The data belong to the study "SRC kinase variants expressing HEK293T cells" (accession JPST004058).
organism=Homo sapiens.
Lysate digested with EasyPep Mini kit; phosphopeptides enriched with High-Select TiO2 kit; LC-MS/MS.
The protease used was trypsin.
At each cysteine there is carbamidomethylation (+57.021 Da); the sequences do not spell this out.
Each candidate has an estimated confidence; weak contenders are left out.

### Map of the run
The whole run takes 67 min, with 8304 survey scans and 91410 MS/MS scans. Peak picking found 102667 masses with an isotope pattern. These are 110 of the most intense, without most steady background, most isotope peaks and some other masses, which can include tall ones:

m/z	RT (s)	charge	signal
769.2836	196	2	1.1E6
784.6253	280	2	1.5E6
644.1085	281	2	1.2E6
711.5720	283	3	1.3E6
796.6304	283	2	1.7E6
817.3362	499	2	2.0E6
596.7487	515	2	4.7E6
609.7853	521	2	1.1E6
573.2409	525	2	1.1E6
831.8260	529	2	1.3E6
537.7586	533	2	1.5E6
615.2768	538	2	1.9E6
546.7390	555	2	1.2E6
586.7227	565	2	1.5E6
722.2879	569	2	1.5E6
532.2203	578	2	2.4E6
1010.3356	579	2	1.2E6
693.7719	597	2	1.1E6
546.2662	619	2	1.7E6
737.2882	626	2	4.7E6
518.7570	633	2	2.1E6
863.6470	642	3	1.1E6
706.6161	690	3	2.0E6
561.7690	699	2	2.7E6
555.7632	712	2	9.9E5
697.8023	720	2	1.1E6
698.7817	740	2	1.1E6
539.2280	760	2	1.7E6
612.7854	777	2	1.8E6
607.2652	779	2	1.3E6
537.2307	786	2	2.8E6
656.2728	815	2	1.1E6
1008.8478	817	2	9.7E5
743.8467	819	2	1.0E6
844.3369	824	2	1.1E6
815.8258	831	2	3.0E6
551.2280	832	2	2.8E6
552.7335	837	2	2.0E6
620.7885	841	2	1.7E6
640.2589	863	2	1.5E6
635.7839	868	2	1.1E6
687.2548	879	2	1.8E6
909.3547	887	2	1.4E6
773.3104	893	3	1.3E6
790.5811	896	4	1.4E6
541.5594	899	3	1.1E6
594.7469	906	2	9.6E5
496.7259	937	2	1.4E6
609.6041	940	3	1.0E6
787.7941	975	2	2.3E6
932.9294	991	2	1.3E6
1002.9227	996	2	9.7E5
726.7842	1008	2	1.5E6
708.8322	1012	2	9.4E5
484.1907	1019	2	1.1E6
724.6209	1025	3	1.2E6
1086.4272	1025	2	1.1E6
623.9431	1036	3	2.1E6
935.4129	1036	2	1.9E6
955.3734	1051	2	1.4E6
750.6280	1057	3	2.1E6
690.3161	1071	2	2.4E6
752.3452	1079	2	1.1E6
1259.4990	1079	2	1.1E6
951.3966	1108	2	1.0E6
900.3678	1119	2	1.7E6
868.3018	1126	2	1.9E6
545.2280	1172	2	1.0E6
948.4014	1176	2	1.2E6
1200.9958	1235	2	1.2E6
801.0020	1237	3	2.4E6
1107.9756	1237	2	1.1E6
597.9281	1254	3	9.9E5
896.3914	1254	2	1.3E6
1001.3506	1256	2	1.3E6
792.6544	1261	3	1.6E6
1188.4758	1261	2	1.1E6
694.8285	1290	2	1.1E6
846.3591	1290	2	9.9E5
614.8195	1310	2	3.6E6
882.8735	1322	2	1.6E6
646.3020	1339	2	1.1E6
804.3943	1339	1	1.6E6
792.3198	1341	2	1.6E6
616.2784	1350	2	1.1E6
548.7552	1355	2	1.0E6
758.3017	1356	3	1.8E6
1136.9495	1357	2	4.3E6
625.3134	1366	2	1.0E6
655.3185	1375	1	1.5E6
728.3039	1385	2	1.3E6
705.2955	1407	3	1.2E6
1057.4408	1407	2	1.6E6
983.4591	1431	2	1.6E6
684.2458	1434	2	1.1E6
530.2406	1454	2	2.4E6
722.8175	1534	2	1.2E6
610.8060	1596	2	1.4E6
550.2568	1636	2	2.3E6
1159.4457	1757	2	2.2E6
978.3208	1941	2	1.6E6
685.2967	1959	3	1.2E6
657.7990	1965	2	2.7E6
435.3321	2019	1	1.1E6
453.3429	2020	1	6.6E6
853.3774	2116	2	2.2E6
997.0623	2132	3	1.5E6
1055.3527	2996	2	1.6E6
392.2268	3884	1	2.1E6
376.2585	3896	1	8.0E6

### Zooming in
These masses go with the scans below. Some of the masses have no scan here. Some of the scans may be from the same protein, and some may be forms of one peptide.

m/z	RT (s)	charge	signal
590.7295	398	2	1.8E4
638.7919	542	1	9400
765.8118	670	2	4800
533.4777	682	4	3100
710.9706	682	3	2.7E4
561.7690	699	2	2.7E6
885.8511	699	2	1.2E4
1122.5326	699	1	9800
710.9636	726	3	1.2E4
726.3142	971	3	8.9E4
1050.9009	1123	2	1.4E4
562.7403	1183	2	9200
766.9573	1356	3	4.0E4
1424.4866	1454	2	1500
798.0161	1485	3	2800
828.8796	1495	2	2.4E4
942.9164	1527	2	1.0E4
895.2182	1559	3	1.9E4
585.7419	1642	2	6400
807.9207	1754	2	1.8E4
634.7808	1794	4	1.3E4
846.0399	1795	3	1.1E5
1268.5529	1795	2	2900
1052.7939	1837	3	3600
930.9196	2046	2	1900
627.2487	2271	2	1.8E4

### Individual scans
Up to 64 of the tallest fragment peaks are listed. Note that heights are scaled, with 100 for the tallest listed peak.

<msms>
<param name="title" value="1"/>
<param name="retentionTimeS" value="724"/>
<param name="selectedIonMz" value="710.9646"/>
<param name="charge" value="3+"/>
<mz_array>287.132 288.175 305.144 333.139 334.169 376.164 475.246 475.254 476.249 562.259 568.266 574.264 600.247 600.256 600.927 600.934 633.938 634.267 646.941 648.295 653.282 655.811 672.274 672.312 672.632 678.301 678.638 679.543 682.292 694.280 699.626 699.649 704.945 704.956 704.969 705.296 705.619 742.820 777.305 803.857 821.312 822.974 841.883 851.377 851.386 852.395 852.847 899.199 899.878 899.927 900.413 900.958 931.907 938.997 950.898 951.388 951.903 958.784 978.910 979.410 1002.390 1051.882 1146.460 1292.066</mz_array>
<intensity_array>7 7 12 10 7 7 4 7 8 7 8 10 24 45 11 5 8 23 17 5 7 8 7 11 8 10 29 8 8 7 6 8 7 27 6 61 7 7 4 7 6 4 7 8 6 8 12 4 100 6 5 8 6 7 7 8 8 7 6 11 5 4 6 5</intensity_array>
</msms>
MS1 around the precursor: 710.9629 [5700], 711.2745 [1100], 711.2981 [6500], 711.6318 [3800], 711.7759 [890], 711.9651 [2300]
Sequence: SSGTPGCSSGTERPQS(+79.97)PGSSK, favoured
Protein: Fanconi anemia group M protein (FANCM, Q8IYD8), if the peptide is right
Matched peaks: {"305.144": "a(4)", "333.139": "b(4)", "475.254": "y(5)", "633.938": "y(18)(3+)", "672.274": "b(14)-18(2+)", "678.301": "prec-98(3+)", "704.956": "prec-18(3+)", "705.296": "prec-17(3+)", "742.820": "y(14)(2+)", "821.312": "b(9)", "899.878": "y(17)(2+)", "978.910": "y(19)(2+)", "979.410": "y(19)(2+) iso1"}

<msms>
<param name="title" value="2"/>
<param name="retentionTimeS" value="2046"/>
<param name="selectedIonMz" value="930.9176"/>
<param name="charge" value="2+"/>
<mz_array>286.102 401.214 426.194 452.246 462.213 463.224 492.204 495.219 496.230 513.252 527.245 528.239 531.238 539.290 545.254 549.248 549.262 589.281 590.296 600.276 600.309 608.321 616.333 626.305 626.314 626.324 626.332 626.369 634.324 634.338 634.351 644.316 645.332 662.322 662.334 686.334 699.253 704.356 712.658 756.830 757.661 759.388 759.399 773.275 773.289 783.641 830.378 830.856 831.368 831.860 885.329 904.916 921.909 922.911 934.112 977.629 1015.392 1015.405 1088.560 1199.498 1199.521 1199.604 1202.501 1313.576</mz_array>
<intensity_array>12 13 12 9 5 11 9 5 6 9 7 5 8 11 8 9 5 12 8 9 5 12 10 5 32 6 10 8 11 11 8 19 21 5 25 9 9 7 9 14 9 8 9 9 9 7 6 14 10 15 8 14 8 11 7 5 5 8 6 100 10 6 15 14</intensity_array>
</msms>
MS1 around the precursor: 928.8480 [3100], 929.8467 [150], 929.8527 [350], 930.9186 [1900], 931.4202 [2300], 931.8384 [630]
Sequence: TVSSSSLPSLEEY(+79.97)EPR, secure
Protein: Probable helicase with zinc finger domain (HELZ, P42694)
Matched peaks: {"401.214": "y(3)", "462.213": "b(5)", "531.238": "b(6)-18", "549.248": "b(6)", "634.338": "a(7)", "644.316": "b(7)-18", "662.334": "b(7)", "759.388": "b(8)", "773.289": "y(5)", "830.856": "y(14)(2+)", "921.909": "prec-18(2+)", "1015.405": "y(7)", "1088.560": "b(11)", "1199.498": "y(9)"}

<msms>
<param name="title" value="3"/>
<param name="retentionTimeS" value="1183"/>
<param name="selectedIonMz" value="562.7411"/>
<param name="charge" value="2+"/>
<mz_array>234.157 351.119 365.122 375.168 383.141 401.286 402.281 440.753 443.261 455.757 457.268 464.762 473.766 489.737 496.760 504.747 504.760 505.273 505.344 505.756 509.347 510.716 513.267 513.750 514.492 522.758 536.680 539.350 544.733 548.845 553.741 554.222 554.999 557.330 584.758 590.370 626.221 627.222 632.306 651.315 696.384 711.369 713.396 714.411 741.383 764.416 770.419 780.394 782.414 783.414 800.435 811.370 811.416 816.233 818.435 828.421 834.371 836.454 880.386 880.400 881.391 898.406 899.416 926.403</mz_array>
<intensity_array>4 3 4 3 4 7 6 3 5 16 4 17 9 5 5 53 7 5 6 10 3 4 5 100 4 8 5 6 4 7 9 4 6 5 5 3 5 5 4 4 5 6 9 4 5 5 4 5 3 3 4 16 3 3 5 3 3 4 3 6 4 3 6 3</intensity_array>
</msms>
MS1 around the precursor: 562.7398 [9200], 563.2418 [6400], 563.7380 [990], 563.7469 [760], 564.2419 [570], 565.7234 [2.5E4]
Sequence: KSS(+79.97)SSS(+79.97)LLR, outside chance or KSS(+79.97)S(+79.97)SSLLR, outside chance or KSS(+79.97)SS(+79.97)SLLR, outside chance or KSSS(+79.97)SS(+79.97)LLR, outside chance
The peaks do not settle the modification site.
Protein: Transmembrane protein 237 (TMEM237, Q96Q45), if the peptide is right
Matched peaks for the first candidate: {"365.122": "b(3)-18", "401.286": "y(3)", "513.750": "prec-98(2+)", "553.741": "prec-18(2+)", "554.222": "prec-17(2+)", "557.330": "y(5)-98", "626.221": "b(6)-98", "811.370": "y(7)-98", "898.406": "y(8)-98"}

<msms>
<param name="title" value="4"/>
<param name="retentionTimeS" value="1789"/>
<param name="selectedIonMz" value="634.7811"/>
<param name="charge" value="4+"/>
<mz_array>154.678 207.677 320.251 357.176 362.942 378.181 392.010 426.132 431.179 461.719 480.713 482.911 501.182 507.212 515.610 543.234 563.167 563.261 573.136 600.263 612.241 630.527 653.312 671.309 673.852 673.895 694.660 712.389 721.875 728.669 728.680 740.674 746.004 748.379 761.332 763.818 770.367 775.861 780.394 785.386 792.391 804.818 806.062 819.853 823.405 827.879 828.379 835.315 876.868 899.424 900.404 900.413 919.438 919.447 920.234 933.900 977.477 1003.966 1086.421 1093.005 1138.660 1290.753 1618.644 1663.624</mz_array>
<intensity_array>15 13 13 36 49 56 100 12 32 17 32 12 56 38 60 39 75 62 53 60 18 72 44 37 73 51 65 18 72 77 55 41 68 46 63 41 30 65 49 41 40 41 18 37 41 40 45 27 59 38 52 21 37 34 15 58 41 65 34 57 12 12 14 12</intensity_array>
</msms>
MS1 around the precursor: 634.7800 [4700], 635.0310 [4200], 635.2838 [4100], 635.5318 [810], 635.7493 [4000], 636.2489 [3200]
Sequence: GPTTGEGALDLSDVHS(+79.97)PPKS(+79.97)PEGK, probable
Protein: Centrosomal protein 43 (CEP43, O95684)
Matched peaks: {"357.176": "b(4)", "431.179": "internal DLSD", "543.234": "b(6)", "563.261": "y(10)-98(2+)", "600.263": "b(7)", "612.241": "y(10)(2+)", "630.527": "prec-17(4+)", "671.309": "b(8)", "770.367": "y(14)-98(2+)", "827.879": "y(15)-98(2+)", "828.379": "y(15)-98(2+) iso1", "876.868": "y(15)(2+)", "899.424": "b(10)", "919.438": "y(8)", "1086.421": "y(9)"}

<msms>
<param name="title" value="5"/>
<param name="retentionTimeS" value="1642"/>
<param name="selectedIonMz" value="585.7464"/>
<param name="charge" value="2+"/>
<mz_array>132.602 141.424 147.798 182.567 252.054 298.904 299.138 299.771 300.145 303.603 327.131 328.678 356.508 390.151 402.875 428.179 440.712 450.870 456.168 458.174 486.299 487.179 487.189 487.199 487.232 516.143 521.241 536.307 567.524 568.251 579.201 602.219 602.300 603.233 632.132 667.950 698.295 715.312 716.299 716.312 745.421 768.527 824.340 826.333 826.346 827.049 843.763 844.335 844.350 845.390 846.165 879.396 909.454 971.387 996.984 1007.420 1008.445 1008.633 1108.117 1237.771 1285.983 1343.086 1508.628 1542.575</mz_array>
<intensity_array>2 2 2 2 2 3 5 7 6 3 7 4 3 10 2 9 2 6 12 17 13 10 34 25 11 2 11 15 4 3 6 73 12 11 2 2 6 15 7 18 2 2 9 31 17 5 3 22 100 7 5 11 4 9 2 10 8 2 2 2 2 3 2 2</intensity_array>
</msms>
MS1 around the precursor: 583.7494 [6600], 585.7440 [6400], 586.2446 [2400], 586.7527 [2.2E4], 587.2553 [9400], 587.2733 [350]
Sequence: YYELDPY(+79.97)K, probable
Protein: Box C/D snoRNA protein 1 (ZNHIT6, Q9NWK9)
Matched peaks: {"299.138": "a(2)", "327.131": "b(2)", "428.179": "a(3)", "456.168": "b(3)", "487.199": "y(3)", "602.219": "y(4)", "715.312": "y(5)", "826.333": "y(6)-18", "844.350": "y(6)", "1007.420": "y(7)"}

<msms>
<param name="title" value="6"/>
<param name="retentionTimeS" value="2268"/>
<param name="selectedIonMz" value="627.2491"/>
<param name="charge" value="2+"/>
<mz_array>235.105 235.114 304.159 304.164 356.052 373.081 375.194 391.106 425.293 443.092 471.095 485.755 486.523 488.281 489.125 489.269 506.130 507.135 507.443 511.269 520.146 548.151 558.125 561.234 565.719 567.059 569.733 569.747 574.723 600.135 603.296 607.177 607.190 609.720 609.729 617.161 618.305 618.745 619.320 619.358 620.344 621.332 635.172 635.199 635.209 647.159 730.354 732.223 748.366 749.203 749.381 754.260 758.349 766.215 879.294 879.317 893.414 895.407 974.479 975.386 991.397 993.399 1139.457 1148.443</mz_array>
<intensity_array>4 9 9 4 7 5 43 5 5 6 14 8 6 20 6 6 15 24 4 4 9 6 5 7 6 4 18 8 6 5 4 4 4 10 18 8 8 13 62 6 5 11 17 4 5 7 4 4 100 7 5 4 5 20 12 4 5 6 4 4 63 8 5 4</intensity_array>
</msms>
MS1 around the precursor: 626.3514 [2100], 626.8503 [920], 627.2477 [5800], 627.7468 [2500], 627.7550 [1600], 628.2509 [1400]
Sequence: DFY(+79.97)EMLAER, secure
Protein: Msx2-interacting protein (SPEN, Q96T58)
Matched peaks: {"235.105": "a(2)", "304.159": "y(2)", "375.194": "y(3)", "391.106": "internal FY(+79.97)", "488.281": "y(4)", "506.130": "b(3)", "520.146": "internal FY(+79.97)E", "569.733": "y(8)(2+)", "607.177": "a(4)", "617.161": "b(4)-18", "619.320": "y(5)", "635.172": "b(4)", "730.354": "y(6)-18", "748.366": "y(6)", "766.215": "b(5)", "879.294": "b(6)", "991.397": "y(7)"}

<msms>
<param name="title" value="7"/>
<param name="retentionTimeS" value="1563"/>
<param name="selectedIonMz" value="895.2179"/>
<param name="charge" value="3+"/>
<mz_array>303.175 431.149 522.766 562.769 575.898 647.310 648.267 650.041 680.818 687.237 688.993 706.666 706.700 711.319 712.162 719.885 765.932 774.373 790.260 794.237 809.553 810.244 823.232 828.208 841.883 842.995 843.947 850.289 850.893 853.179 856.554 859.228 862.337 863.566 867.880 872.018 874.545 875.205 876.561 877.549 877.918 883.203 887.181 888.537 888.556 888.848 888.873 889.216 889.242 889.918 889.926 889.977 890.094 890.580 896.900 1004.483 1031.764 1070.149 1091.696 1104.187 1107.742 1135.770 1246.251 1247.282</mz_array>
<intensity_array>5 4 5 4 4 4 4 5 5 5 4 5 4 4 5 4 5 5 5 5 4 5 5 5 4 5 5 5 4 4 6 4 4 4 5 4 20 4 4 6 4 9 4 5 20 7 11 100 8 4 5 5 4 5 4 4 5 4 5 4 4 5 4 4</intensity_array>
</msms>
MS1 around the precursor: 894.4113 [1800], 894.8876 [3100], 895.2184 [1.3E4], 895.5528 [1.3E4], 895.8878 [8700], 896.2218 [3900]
Sequence: no reliable match

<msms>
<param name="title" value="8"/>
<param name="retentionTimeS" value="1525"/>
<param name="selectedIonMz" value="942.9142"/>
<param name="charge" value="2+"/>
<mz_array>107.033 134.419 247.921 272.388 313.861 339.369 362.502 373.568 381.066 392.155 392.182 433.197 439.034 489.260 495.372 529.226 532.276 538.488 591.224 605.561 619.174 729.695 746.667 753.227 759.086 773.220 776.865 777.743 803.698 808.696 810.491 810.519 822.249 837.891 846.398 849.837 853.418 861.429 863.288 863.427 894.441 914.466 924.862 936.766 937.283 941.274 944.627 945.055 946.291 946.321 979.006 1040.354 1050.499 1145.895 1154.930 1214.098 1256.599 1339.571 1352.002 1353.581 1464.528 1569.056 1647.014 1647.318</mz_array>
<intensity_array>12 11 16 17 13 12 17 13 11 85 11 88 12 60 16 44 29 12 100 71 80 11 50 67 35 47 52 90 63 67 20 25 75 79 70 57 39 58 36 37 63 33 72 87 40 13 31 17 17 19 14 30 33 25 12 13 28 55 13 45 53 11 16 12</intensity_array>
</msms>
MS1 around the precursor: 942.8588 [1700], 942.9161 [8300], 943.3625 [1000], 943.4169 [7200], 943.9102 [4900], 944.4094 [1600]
Sequence: IPSTENS(+79.97)SQEISVEER, outside chance or IPSTENSS(+79.97)QEISVEER, outside chance or IPST(+79.97)ENSSQEISVEER, outside chance or IPS(+79.97)TENSSQEISVEER, outside chance
The peaks do not settle the modification site.
Protein: Msx2-interacting protein (SPEN, Q96T58), if the peptide is right
Matched peaks for the first candidate: {"433.197": "y(3)", "532.276": "y(4)", "861.429": "y(7)", "1339.571": "y(11)-18", "1353.581": "b(12)"}

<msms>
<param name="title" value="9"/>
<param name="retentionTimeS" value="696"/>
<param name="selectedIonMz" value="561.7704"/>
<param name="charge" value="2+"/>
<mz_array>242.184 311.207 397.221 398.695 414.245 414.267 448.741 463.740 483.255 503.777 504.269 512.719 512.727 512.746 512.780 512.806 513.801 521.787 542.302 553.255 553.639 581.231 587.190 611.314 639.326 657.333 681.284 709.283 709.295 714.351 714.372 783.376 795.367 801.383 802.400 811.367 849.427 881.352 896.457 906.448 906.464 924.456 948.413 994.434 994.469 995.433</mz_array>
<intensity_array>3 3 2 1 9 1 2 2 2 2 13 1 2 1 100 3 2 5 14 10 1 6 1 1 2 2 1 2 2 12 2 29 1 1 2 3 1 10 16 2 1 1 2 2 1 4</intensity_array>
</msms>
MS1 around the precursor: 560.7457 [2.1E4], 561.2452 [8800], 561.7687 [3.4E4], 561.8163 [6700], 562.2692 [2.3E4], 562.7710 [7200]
Sequence: KLS(+79.97)GDQPAAR, secure
Protein: Treacle protein (TCOF1, Q13428)
Matched peaks: {"242.184": "b(2)", "311.207": "b(3)-98", "397.221": "y(4)-17", "414.245": "y(4)", "483.255": "b(5)-98", "512.780": "prec-98(2+)", "542.302": "y(5)", "553.255": "prec-17(2+)", "581.231": "b(5)", "611.314": "b(6)-98", "639.326": "y(6)-18", "657.333": "y(6)", "709.295": "b(6)", "714.351": "y(7)", "783.376": "y(8)-98", "881.352": "y(8)", "896.457": "y(9)-98", "948.413": "b(9)", "994.434": "y(9)"}

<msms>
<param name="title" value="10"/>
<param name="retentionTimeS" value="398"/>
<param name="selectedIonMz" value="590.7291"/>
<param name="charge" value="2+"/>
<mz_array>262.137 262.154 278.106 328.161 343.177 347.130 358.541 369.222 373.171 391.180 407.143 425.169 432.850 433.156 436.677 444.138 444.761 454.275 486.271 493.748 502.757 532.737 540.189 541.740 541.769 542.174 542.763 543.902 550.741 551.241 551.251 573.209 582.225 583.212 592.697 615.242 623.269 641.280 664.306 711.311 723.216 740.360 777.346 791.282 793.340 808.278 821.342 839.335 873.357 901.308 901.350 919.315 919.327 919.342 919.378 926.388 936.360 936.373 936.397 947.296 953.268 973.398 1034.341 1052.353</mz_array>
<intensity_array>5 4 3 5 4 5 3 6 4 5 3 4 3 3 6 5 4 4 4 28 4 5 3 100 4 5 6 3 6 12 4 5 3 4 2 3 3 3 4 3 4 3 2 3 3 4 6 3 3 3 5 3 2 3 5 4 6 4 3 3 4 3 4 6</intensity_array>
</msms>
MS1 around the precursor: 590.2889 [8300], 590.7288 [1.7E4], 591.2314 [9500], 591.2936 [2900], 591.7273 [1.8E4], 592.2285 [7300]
Sequence: RSES(+79.97)YSEDK, favoured or RSESYS(+79.97)EDK, outside chance or RS(+79.97)ESYSEDK, outside chance
The peaks do not settle the modification site.
Protein: Biorientation of chromosomes in cell division protein 1-like 1 (BOD1L1, Q8NFC6)
Matched peaks for the first candidate: {"262.137": "y(2)", "373.171": "y(3)-18", "391.180": "y(3)", "540.189": "b(4)", "541.740": "prec-98(2+)", "582.225": "prec-17(2+)", "623.269": "y(5)-18", "641.280": "y(5)", "808.278": "y(6)", "821.342": "b(7)-98", "839.335": "y(7)-98", "901.308": "b(7)-18", "919.315": "b(7)", "926.388": "y(8)-98", "936.373": "b(8)-98", "1034.341": "b(8)"}

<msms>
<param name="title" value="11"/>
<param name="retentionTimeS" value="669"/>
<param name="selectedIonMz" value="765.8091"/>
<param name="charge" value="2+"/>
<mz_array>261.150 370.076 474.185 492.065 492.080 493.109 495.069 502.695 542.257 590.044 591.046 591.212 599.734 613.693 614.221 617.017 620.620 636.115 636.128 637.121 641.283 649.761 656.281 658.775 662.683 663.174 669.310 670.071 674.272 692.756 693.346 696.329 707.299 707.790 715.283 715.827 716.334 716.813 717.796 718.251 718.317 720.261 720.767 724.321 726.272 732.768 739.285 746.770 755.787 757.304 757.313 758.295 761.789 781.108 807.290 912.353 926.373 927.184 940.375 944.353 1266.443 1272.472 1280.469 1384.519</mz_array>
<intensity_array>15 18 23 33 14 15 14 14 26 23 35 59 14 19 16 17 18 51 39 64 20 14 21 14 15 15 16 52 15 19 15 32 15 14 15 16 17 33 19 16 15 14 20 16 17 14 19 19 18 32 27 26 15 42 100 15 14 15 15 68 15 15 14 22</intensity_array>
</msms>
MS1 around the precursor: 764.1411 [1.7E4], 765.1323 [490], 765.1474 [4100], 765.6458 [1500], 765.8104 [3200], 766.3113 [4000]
Sequence: TNEEIHSESY(+79.97)NK, secure
Protein: Biorientation of chromosomes in cell division protein 1-like 1 (BOD1L1, Q8NFC6)
Matched peaks: {"474.185": "b(4)", "591.212": "y(4)", "649.761": "y(10)-17(2+)", "692.756": "b(11)(2+)", "696.329": "a(6)", "707.299": "b(6)-17", "715.283": "y(11)(2+)", "716.813": "prec-98(2+)", "720.261": "y(5)", "724.321": "b(6)", "757.304": "prec-17(2+)", "807.290": "y(6)", "944.353": "y(7)", "1384.519": "b(11)"}

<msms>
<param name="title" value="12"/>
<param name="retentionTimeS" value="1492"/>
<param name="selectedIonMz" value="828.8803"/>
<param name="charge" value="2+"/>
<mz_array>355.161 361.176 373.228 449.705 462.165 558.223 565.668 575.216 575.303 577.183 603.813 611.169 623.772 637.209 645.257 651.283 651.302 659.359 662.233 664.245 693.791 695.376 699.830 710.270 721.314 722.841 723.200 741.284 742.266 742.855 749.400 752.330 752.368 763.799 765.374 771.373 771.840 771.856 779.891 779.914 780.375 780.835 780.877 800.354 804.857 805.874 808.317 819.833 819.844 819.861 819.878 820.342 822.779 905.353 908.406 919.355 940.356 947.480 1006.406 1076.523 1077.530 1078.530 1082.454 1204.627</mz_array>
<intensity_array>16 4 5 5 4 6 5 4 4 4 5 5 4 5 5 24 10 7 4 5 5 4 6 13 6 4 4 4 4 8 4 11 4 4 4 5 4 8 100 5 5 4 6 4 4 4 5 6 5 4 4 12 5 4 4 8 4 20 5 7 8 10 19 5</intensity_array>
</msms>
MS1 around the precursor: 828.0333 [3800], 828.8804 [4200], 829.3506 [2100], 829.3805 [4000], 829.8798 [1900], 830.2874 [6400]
Sequence: GDS(+79.97)LKEPTSIAESSR, probable
Protein: Palmitoyltransferase ZDHHC5 (ZDHHC5, Q9C0B5)
Matched peaks: {"355.161": "b(4)-98", "659.359": "y(12)(2+)", "710.270": "b(6)", "742.855": "y(13)(2+)", "779.891": "prec-98(2+)", "800.354": "y(14)(2+)", "819.878": "prec-18(2+)", "947.480": "y(9)", "1076.523": "y(10)", "1077.530": "y(10) iso1", "1078.530": "y(10) iso2", "1204.627": "y(11)"}

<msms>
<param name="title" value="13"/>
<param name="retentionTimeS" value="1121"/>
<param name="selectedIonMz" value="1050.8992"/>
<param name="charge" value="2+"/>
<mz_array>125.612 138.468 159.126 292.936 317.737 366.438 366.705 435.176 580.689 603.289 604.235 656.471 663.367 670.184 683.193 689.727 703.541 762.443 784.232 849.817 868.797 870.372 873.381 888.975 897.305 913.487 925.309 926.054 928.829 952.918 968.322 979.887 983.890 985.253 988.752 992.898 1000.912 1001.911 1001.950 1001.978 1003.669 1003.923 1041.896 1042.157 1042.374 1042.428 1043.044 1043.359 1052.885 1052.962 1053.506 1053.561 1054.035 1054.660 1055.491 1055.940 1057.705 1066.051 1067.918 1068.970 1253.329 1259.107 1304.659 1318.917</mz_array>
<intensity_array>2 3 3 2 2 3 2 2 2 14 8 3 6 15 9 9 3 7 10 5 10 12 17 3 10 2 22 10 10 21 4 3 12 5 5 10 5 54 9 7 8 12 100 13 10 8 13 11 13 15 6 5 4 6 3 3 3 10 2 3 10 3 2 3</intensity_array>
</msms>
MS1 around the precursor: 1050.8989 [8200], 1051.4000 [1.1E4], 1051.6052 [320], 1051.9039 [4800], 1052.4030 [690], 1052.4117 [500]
Sequence: EEQT(+79.97)DTSDGES(+79.97)VTHHIR, uncertain or EEQT(+79.97)DTS(+79.97)DGESVTHHIR, outside chance or EEQT(+79.97)DT(+79.97)SDGESVTHHIR, outside chance
The peaks do not settle the modification site.
Protein: Guanine nucleotide-binding protein-like 1 (GNL1, P36915)
Matched peaks for the first candidate: {"663.367": "y(5)", "683.193": "b(5)", "762.443": "y(6)", "784.232": "b(6)", "1001.911": "prec-98(2+)", "1041.896": "prec-18(2+)", "1042.374": "prec-17(2+)"}

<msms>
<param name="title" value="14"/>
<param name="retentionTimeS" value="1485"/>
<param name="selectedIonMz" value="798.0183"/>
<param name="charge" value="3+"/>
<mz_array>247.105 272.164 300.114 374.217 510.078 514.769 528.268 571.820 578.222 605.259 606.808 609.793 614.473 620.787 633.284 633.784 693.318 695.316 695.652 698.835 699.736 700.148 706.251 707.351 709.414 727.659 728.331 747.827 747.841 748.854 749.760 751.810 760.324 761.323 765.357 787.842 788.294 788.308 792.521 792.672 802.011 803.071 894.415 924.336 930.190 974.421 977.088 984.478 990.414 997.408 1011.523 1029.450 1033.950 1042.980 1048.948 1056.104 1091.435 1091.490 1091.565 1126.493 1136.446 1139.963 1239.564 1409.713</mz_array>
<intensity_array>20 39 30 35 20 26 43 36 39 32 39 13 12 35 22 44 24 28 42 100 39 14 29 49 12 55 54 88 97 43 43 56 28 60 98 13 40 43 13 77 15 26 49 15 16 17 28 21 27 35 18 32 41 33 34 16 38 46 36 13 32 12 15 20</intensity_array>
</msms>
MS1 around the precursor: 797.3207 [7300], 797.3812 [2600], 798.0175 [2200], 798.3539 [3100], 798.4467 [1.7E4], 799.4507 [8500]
Sequence: IPSTENS(+79.97)SQEIS(+79.97)VEERTPTK, outside chance or IPSTENSS(+79.97)QEIS(+79.97)VEERTPTK, outside chance or IPSTENS(+79.97)SQEISVEERT(+79.97)PTK, outside chance or IPSTENSS(+79.97)QEISVEERT(+79.97)PTK, outside chance
The peaks do not settle the modification site.
Protein: Msx2-interacting protein (SPEN, Q96T58), if the peptide is right
Matched peaks for the first candidate: {"514.769": "y(9)-98(2+)", "528.268": "b(5)", "748.854": "y(12)(2+)", "765.357": "prec-98(3+)", "997.408": "y(16)(2+)", "1091.435": "y(18)(2+)", "1126.493": "y(9)", "1139.963": "y(19)(2+)", "1239.564": "y(10)"}

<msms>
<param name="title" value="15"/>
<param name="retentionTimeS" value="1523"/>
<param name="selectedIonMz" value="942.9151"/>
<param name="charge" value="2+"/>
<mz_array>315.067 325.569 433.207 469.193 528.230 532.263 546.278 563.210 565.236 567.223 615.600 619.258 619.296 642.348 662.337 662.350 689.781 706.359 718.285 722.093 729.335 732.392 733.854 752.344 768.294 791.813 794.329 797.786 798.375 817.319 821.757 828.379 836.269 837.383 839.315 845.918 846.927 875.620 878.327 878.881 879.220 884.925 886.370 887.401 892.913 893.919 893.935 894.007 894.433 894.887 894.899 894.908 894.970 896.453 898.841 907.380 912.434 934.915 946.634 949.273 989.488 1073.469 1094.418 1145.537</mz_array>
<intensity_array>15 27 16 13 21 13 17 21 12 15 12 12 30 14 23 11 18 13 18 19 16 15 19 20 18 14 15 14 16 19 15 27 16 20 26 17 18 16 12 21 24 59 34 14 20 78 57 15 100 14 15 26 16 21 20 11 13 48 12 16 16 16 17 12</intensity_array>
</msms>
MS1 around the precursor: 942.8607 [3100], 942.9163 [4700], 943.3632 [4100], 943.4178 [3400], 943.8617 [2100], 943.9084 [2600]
Sequence: IPSTENSS(+79.97)QEISVEER, favoured or IPSTENS(+79.97)SQEISVEER, outside chance
The peaks do not settle the modification site.
Protein: Msx2-interacting protein (SPEN, Q96T58)
Matched peaks for the first candidate: {"433.207": "y(3)", "532.263": "y(4)", "619.296": "y(5)", "729.335": "b(7)", "732.392": "y(6)", "794.329": "y(13)(2+)", "798.375": "b(8)-98", "837.383": "y(15)-98(2+)", "878.327": "b(8)-18", "886.370": "y(15)(2+)", "893.919": "prec-98(2+)", "989.488": "y(8)", "1145.537": "y(10)-98"}

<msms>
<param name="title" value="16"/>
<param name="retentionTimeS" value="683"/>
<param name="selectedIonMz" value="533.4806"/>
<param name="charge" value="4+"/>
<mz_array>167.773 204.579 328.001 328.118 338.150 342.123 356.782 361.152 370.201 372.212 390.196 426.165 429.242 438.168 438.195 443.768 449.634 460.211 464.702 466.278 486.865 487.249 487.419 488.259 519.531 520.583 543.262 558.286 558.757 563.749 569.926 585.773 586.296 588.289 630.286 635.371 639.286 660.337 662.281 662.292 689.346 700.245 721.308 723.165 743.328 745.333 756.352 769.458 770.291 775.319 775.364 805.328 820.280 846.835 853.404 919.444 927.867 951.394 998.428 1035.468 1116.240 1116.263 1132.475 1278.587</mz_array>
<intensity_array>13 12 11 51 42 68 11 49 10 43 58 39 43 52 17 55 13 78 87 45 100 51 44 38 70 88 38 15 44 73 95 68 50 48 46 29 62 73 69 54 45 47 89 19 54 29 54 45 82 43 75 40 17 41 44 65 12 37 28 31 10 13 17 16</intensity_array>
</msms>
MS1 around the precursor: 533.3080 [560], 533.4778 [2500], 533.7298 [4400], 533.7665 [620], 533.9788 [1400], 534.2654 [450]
Sequence: QEDTENHPKTPES(+79.97)APENK, probable or QEDTENHPKT(+79.97)PESAPENK, outside chance
The peaks do not settle the modification site.
Protein: Msx2-interacting protein (SPEN, Q96T58)
Matched peaks for the first candidate: {"390.196": "y(3)", "487.249": "y(4)", "558.286": "y(5)", "630.286": "b(11)-18(2+)", "639.286": "b(11)(2+)", "700.245": "b(6)-17", "756.352": "y(7)-98", "853.404": "y(8)-98"}

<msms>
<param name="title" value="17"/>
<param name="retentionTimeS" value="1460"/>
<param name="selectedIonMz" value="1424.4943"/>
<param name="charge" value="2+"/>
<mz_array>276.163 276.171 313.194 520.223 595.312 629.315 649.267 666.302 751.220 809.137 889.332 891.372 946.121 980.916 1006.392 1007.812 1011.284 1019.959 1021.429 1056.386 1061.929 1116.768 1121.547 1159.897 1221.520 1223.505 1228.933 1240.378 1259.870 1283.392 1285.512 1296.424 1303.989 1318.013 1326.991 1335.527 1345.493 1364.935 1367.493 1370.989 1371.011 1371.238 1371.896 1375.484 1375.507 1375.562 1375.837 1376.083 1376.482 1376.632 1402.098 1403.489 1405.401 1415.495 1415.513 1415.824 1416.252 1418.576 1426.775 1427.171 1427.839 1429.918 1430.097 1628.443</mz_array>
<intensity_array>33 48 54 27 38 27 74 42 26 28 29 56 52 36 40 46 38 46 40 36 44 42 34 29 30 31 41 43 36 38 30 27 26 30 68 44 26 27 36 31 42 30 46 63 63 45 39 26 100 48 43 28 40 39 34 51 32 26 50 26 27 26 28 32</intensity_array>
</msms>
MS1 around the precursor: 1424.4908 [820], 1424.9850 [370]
Sequence: VSALEEDM(+15.99)DDVES(+79.97)S(+79.97)EEEEEEDEK, probable
Protein: Pre-mRNA-splicing factor 38A (PRPF38A, Q8NAV1)
Matched peaks: {"520.223": "y(4)", "629.315": "b(6)", "649.267": "y(5)", "889.332": "y(7)-18", "891.372": "b(8)", "1006.392": "b(9)", "1375.507": "prec-98(2+)", "1415.495": "prec-18(2+)", "1418.576": "b(13)-98"}

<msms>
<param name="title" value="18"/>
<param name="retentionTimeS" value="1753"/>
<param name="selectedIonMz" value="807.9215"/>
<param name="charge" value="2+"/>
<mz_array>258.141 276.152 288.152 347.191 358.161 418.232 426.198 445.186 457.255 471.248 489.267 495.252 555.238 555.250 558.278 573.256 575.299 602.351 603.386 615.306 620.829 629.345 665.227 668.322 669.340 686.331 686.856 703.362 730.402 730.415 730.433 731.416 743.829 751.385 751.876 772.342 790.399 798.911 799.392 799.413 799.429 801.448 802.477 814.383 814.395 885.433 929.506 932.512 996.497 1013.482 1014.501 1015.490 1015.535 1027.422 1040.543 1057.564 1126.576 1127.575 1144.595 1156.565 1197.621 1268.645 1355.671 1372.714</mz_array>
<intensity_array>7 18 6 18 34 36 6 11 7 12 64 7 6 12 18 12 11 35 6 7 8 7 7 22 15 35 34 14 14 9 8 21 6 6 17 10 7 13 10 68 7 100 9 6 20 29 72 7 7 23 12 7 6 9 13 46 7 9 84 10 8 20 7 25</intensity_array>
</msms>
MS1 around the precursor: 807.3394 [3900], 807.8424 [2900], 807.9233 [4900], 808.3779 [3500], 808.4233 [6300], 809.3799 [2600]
Sequence: IEDLSQQAQLAAAEK, secure
Protein: Nascent polypeptide-associated complex subunit alpha (NACA, Q13765)
Matched peaks: {"258.141": "y(2)-18", "276.152": "y(2)", "347.191": "y(3)", "358.161": "b(3)", "418.232": "y(4)", "471.248": "b(4)", "489.267": "y(5)", "558.278": "b(5)", "602.351": "y(6)", "620.829": "y(12)-17(2+)", "629.345": "y(12)(2+)", "668.322": "b(6)-18", "686.331": "b(6)", "686.856": "y(13)(2+)", "730.415": "y(7)", "751.385": "y(14)(2+)", "798.911": "prec-18(2+)", "799.413": "prec-17(2+)", "801.448": "y(8)", "814.395": "b(7)", "885.433": "b(8)", "929.506": "y(9)", "1013.482": "b(9)", "1040.543": "y(10)-17", "1057.564": "y(10)", "1126.576": "b(10)", "1127.575": "y(11)-17", "1144.595": "y(11)", "1197.621": "b(11)", "1268.645": "b(12)", "1355.671": "y(13)-17", "1372.714": "y(13)"}

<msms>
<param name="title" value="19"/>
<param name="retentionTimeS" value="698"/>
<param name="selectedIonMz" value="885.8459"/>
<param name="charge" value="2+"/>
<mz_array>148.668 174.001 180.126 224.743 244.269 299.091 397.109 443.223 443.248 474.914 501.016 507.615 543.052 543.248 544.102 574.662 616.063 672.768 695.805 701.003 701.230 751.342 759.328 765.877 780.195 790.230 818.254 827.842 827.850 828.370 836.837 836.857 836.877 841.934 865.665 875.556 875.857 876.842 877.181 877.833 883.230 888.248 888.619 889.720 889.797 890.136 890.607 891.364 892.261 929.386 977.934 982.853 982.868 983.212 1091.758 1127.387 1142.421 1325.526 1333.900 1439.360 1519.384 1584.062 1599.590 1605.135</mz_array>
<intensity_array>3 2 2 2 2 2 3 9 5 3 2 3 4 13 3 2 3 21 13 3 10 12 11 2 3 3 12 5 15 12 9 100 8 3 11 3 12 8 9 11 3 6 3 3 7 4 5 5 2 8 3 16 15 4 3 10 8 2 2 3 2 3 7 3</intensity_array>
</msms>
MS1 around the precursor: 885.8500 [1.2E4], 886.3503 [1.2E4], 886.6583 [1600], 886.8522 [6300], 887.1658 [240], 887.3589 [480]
Sequence: REEQTDTS(+79.97)DGESVTH, uncertain or REEQTDT(+79.97)SDGESVTH, outside chance
The peaks do not settle the modification site.
Protein: Guanine nucleotide-binding protein-like 1 (GNL1, P36915), if the peptide is right
Matched peaks for the first candidate: {"443.223": "y(4)", "543.248": "b(4)", "759.328": "b(6)", "836.857": "prec-98(2+)", "876.842": "prec-18(2+)", "929.386": "b(8)-98", "1127.387": "y(10)"}

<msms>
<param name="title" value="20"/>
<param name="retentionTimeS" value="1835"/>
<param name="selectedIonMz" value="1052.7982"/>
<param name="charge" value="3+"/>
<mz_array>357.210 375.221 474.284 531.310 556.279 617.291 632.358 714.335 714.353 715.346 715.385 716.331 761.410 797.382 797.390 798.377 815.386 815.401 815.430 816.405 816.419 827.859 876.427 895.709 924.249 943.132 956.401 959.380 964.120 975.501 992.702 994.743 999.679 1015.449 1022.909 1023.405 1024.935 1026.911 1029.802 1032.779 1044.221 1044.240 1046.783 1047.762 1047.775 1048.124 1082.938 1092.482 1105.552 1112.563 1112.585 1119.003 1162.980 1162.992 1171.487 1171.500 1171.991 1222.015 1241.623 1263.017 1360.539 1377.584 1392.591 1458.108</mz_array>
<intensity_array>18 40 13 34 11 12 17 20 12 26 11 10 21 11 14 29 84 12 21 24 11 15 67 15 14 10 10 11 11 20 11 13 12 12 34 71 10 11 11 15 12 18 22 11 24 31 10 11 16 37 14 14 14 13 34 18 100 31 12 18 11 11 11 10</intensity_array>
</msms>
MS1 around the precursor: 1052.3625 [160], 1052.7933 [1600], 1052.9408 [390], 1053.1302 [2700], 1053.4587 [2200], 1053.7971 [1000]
Sequence: IQENTQTPTVQEES(+79.97)EEEEVDETGVEVK, probable
Protein: Nascent polypeptide-associated complex subunit alpha (NACA, Q13765) (or a close relative)
Matched peaks: {"357.210": "y(3)-18", "375.221": "y(3)", "474.284": "y(4)", "531.310": "y(5)", "617.291": "y(11)(2+)", "632.358": "y(6)", "714.335": "b(6)", "761.410": "y(7)", "797.382": "b(7)-18", "798.377": "b(7)-17", "815.386": "b(7)", "876.427": "y(8)", "975.501": "y(9)", "1022.909": "y(17)(2+)", "1023.405": "y(17)(2+) iso1", "1046.783": "prec-18(3+)", "1112.563": "b(10)", "1162.980": "y(20)-17(2+)", "1171.500": "y(20)(2+)", "1222.015": "y(21)(2+)", "1458.108": "y(25)(2+)"}

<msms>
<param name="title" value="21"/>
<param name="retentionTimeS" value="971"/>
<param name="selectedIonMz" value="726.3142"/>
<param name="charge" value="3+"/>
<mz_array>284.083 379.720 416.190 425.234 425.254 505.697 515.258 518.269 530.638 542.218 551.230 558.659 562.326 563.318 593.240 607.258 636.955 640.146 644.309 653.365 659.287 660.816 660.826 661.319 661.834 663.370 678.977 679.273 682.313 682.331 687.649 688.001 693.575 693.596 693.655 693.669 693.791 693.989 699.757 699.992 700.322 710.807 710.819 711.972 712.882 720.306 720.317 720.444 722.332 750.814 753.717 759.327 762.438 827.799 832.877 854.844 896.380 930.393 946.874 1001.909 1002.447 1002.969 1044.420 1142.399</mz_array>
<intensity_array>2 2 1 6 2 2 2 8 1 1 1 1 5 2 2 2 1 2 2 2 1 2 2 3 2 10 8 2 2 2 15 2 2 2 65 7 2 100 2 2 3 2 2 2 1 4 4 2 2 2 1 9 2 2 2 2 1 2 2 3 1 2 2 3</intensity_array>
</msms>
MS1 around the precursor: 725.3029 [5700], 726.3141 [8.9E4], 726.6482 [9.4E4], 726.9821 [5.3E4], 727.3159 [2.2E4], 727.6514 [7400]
Sequence: REEQTDTS(+79.97)DGESVTHHIR, favoured or REEQTDT(+79.97)SDGESVTHHIR, outside chance
The peaks do not settle the modification site.
Protein: Guanine nucleotide-binding protein-like 1 (GNL1, P36915)
Matched peaks for the first candidate: {"425.234": "y(7)(2+)", "425.254": "y(3)", "518.269": "y(9)(2+)", "551.230": "b(10)-98(2+)", "562.326": "y(4)", "644.309": "b(5)", "659.287": "y(11)(2+)", "660.816": "y(12)-98(2+)", "663.370": "y(5)", "693.655": "prec-98(3+)", "693.989": "prec-98(3+) iso1", "720.306": "prec-18(3+)", "759.327": "b(6)", "762.438": "y(6)", "832.877": "y(15)-98(2+)", "896.380": "b(16)-98(2+)", "1001.909": "b(17)(2+)", "1044.420": "b(9)-98", "1142.399": "b(9)"}

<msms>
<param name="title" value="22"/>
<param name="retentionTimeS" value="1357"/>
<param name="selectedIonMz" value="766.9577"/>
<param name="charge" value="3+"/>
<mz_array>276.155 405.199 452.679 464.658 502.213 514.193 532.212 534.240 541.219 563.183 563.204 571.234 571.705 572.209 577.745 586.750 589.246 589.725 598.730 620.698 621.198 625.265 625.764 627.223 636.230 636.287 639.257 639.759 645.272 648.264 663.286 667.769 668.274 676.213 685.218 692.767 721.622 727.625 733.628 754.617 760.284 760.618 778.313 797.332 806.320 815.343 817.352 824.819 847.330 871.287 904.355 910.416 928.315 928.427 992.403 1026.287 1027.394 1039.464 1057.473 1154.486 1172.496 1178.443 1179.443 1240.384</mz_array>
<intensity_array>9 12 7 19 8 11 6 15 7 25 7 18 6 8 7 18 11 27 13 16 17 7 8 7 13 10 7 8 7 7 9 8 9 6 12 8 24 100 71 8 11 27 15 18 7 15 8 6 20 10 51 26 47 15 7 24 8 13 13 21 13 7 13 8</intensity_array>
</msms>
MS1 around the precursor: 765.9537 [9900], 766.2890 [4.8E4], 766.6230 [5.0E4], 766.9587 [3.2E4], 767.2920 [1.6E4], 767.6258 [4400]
Sequence: GKAESSNSSSSDDS(+79.97)SEEEEEK with an M+1 precursor, outside chance or GKAESSNSSSSDDSS(+79.97)EEEEEK with an M+1 precursor, outside chance or GKAES(+79.97)SNSSSSDDSSEEEEEK with an M+1 precursor, outside chance or GKAESS(+79.97)NSSSSDDSSEEEEEK with an M+1 precursor, outside chance
The peaks do not settle the modification site.
Protein: Nucleolar and coiled-body phosphoprotein 1 (NOLC1, Q14978), if the peptide is right
Matched peaks for the first candidate: {"276.155": "y(2)", "405.199": "y(3)", "532.212": "y(9)-98(2+)", "534.240": "y(4)", "589.725": "y(10)-98(2+)", "645.272": "y(5)-18", "663.286": "y(5)", "760.618": "prec-18(3+)", "1027.394": "b(20)-98(2+)", "1178.443": "y(10)-98", "1179.443": "y(10)-98 iso1"}

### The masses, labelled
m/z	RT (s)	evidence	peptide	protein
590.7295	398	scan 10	RSES(+79.97)YSEDK (site uncertain)	BOD1L1
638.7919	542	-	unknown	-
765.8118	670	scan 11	TNEEIHSESY(+79.97)NK	BOD1L1
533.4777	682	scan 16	QEDTENHPKTPES(+79.97)APENK (site uncertain)	SPEN
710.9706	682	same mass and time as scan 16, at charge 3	QEDTENHPKTPES(+79.97)APENK (site uncertain)	SPEN
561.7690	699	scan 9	KLS(+79.97)GDQPAAR	TCOF1
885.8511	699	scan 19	REEQTDTS(+79.97)DGESVTH (only a guess)	GNL1, if the peptide is right
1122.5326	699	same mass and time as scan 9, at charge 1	KLS(+79.97)GDQPAAR	TCOF1
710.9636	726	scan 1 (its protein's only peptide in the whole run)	SSGTPGCSSGTERPQS(+79.97)PGSSK (uncertain)	FANCM, if the peptide is right (rests on one peptide)
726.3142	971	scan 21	REEQTDTS(+79.97)DGESVTHHIR (site uncertain)	GNL1
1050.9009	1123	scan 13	EEQT(+79.97)DTSDGES(+79.97)VTHHIR (site uncertain)	GNL1
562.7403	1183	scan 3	KSS(+79.97)SSS(+79.97)LLR (only a guess)	TMEM237, if the peptide is right
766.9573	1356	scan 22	GKAESSNSSSSDDS(+79.97)SEEEEEK with an M+1 precursor (only a guess)	NOLC1, if the peptide is right
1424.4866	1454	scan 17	VSALEEDM(+15.99)DDVES(+79.97)S(+79.97)EEEEEEDEK	PRPF38A
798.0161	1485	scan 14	IPSTENS(+79.97)SQEIS(+79.97)VEERTPTK (only a guess)	SPEN, if the peptide is right
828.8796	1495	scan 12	GDS(+79.97)LKEPTSIAESSR	ZDHHC5
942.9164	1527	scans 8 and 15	IPSTENSS(+79.97)QEISVEER (site uncertain)	SPEN
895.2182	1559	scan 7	unknown	-
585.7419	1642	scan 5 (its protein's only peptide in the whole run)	YYELDPY(+79.97)K	ZNHIT6 (rests on one peptide)
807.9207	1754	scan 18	IEDLSQQAQLAAAEK	NACA
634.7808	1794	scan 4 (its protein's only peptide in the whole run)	GPTTGEGALDLSDVHS(+79.97)PPKS(+79.97)PEGK	CEP43 (rests on one peptide)
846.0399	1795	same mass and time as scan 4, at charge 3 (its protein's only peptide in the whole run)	GPTTGEGALDLSDVHS(+79.97)PPKS(+79.97)PEGK	CEP43 (rests on one peptide)
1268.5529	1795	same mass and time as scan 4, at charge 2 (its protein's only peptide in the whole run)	GPTTGEGALDLSDVHS(+79.97)PPKS(+79.97)PEGK	CEP43 (rests on one peptide)
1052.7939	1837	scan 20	IQENTQTPTVQEES(+79.97)EEEEVDETGVEVK	NACA (or a close relative)
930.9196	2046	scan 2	TVSSSSLPSLEEY(+79.97)EPR	HELZ
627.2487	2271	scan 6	DFY(+79.97)EMLAER	SPEN

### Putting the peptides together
- Scans 6, 15 and 16: 3 peptides of Msx2-interacting protein (SPEN, Q96T58). These scans cover residues 608-616, 1610-1627 and 2405-2420 of its 3664 residues. Scans 8 and 14 may belong here too.
- Scans 10 and 11: 2 peptides of Biorientation of chromosomes in cell division protein 1-like 1 (BOD1L1, Q8NFC6). These scans cover residues 867-875 and 2724-2735 of its 3051 residues.
- Scans 13 and 21: 2 peptides of Guanine nucleotide-binding protein-like 1 (GNL1, P36915). These scans cover residues 44-61 of its 607 residues. Scan 19 may belong here too.
- Scans 18 and 20: 2 peptides of Nascent polypeptide-associated complex subunit alpha (NACA, Q13765). These scans cover residues 128-142 and 153-179 of its 215 residues. 1 of the peptides could also come from a close relative.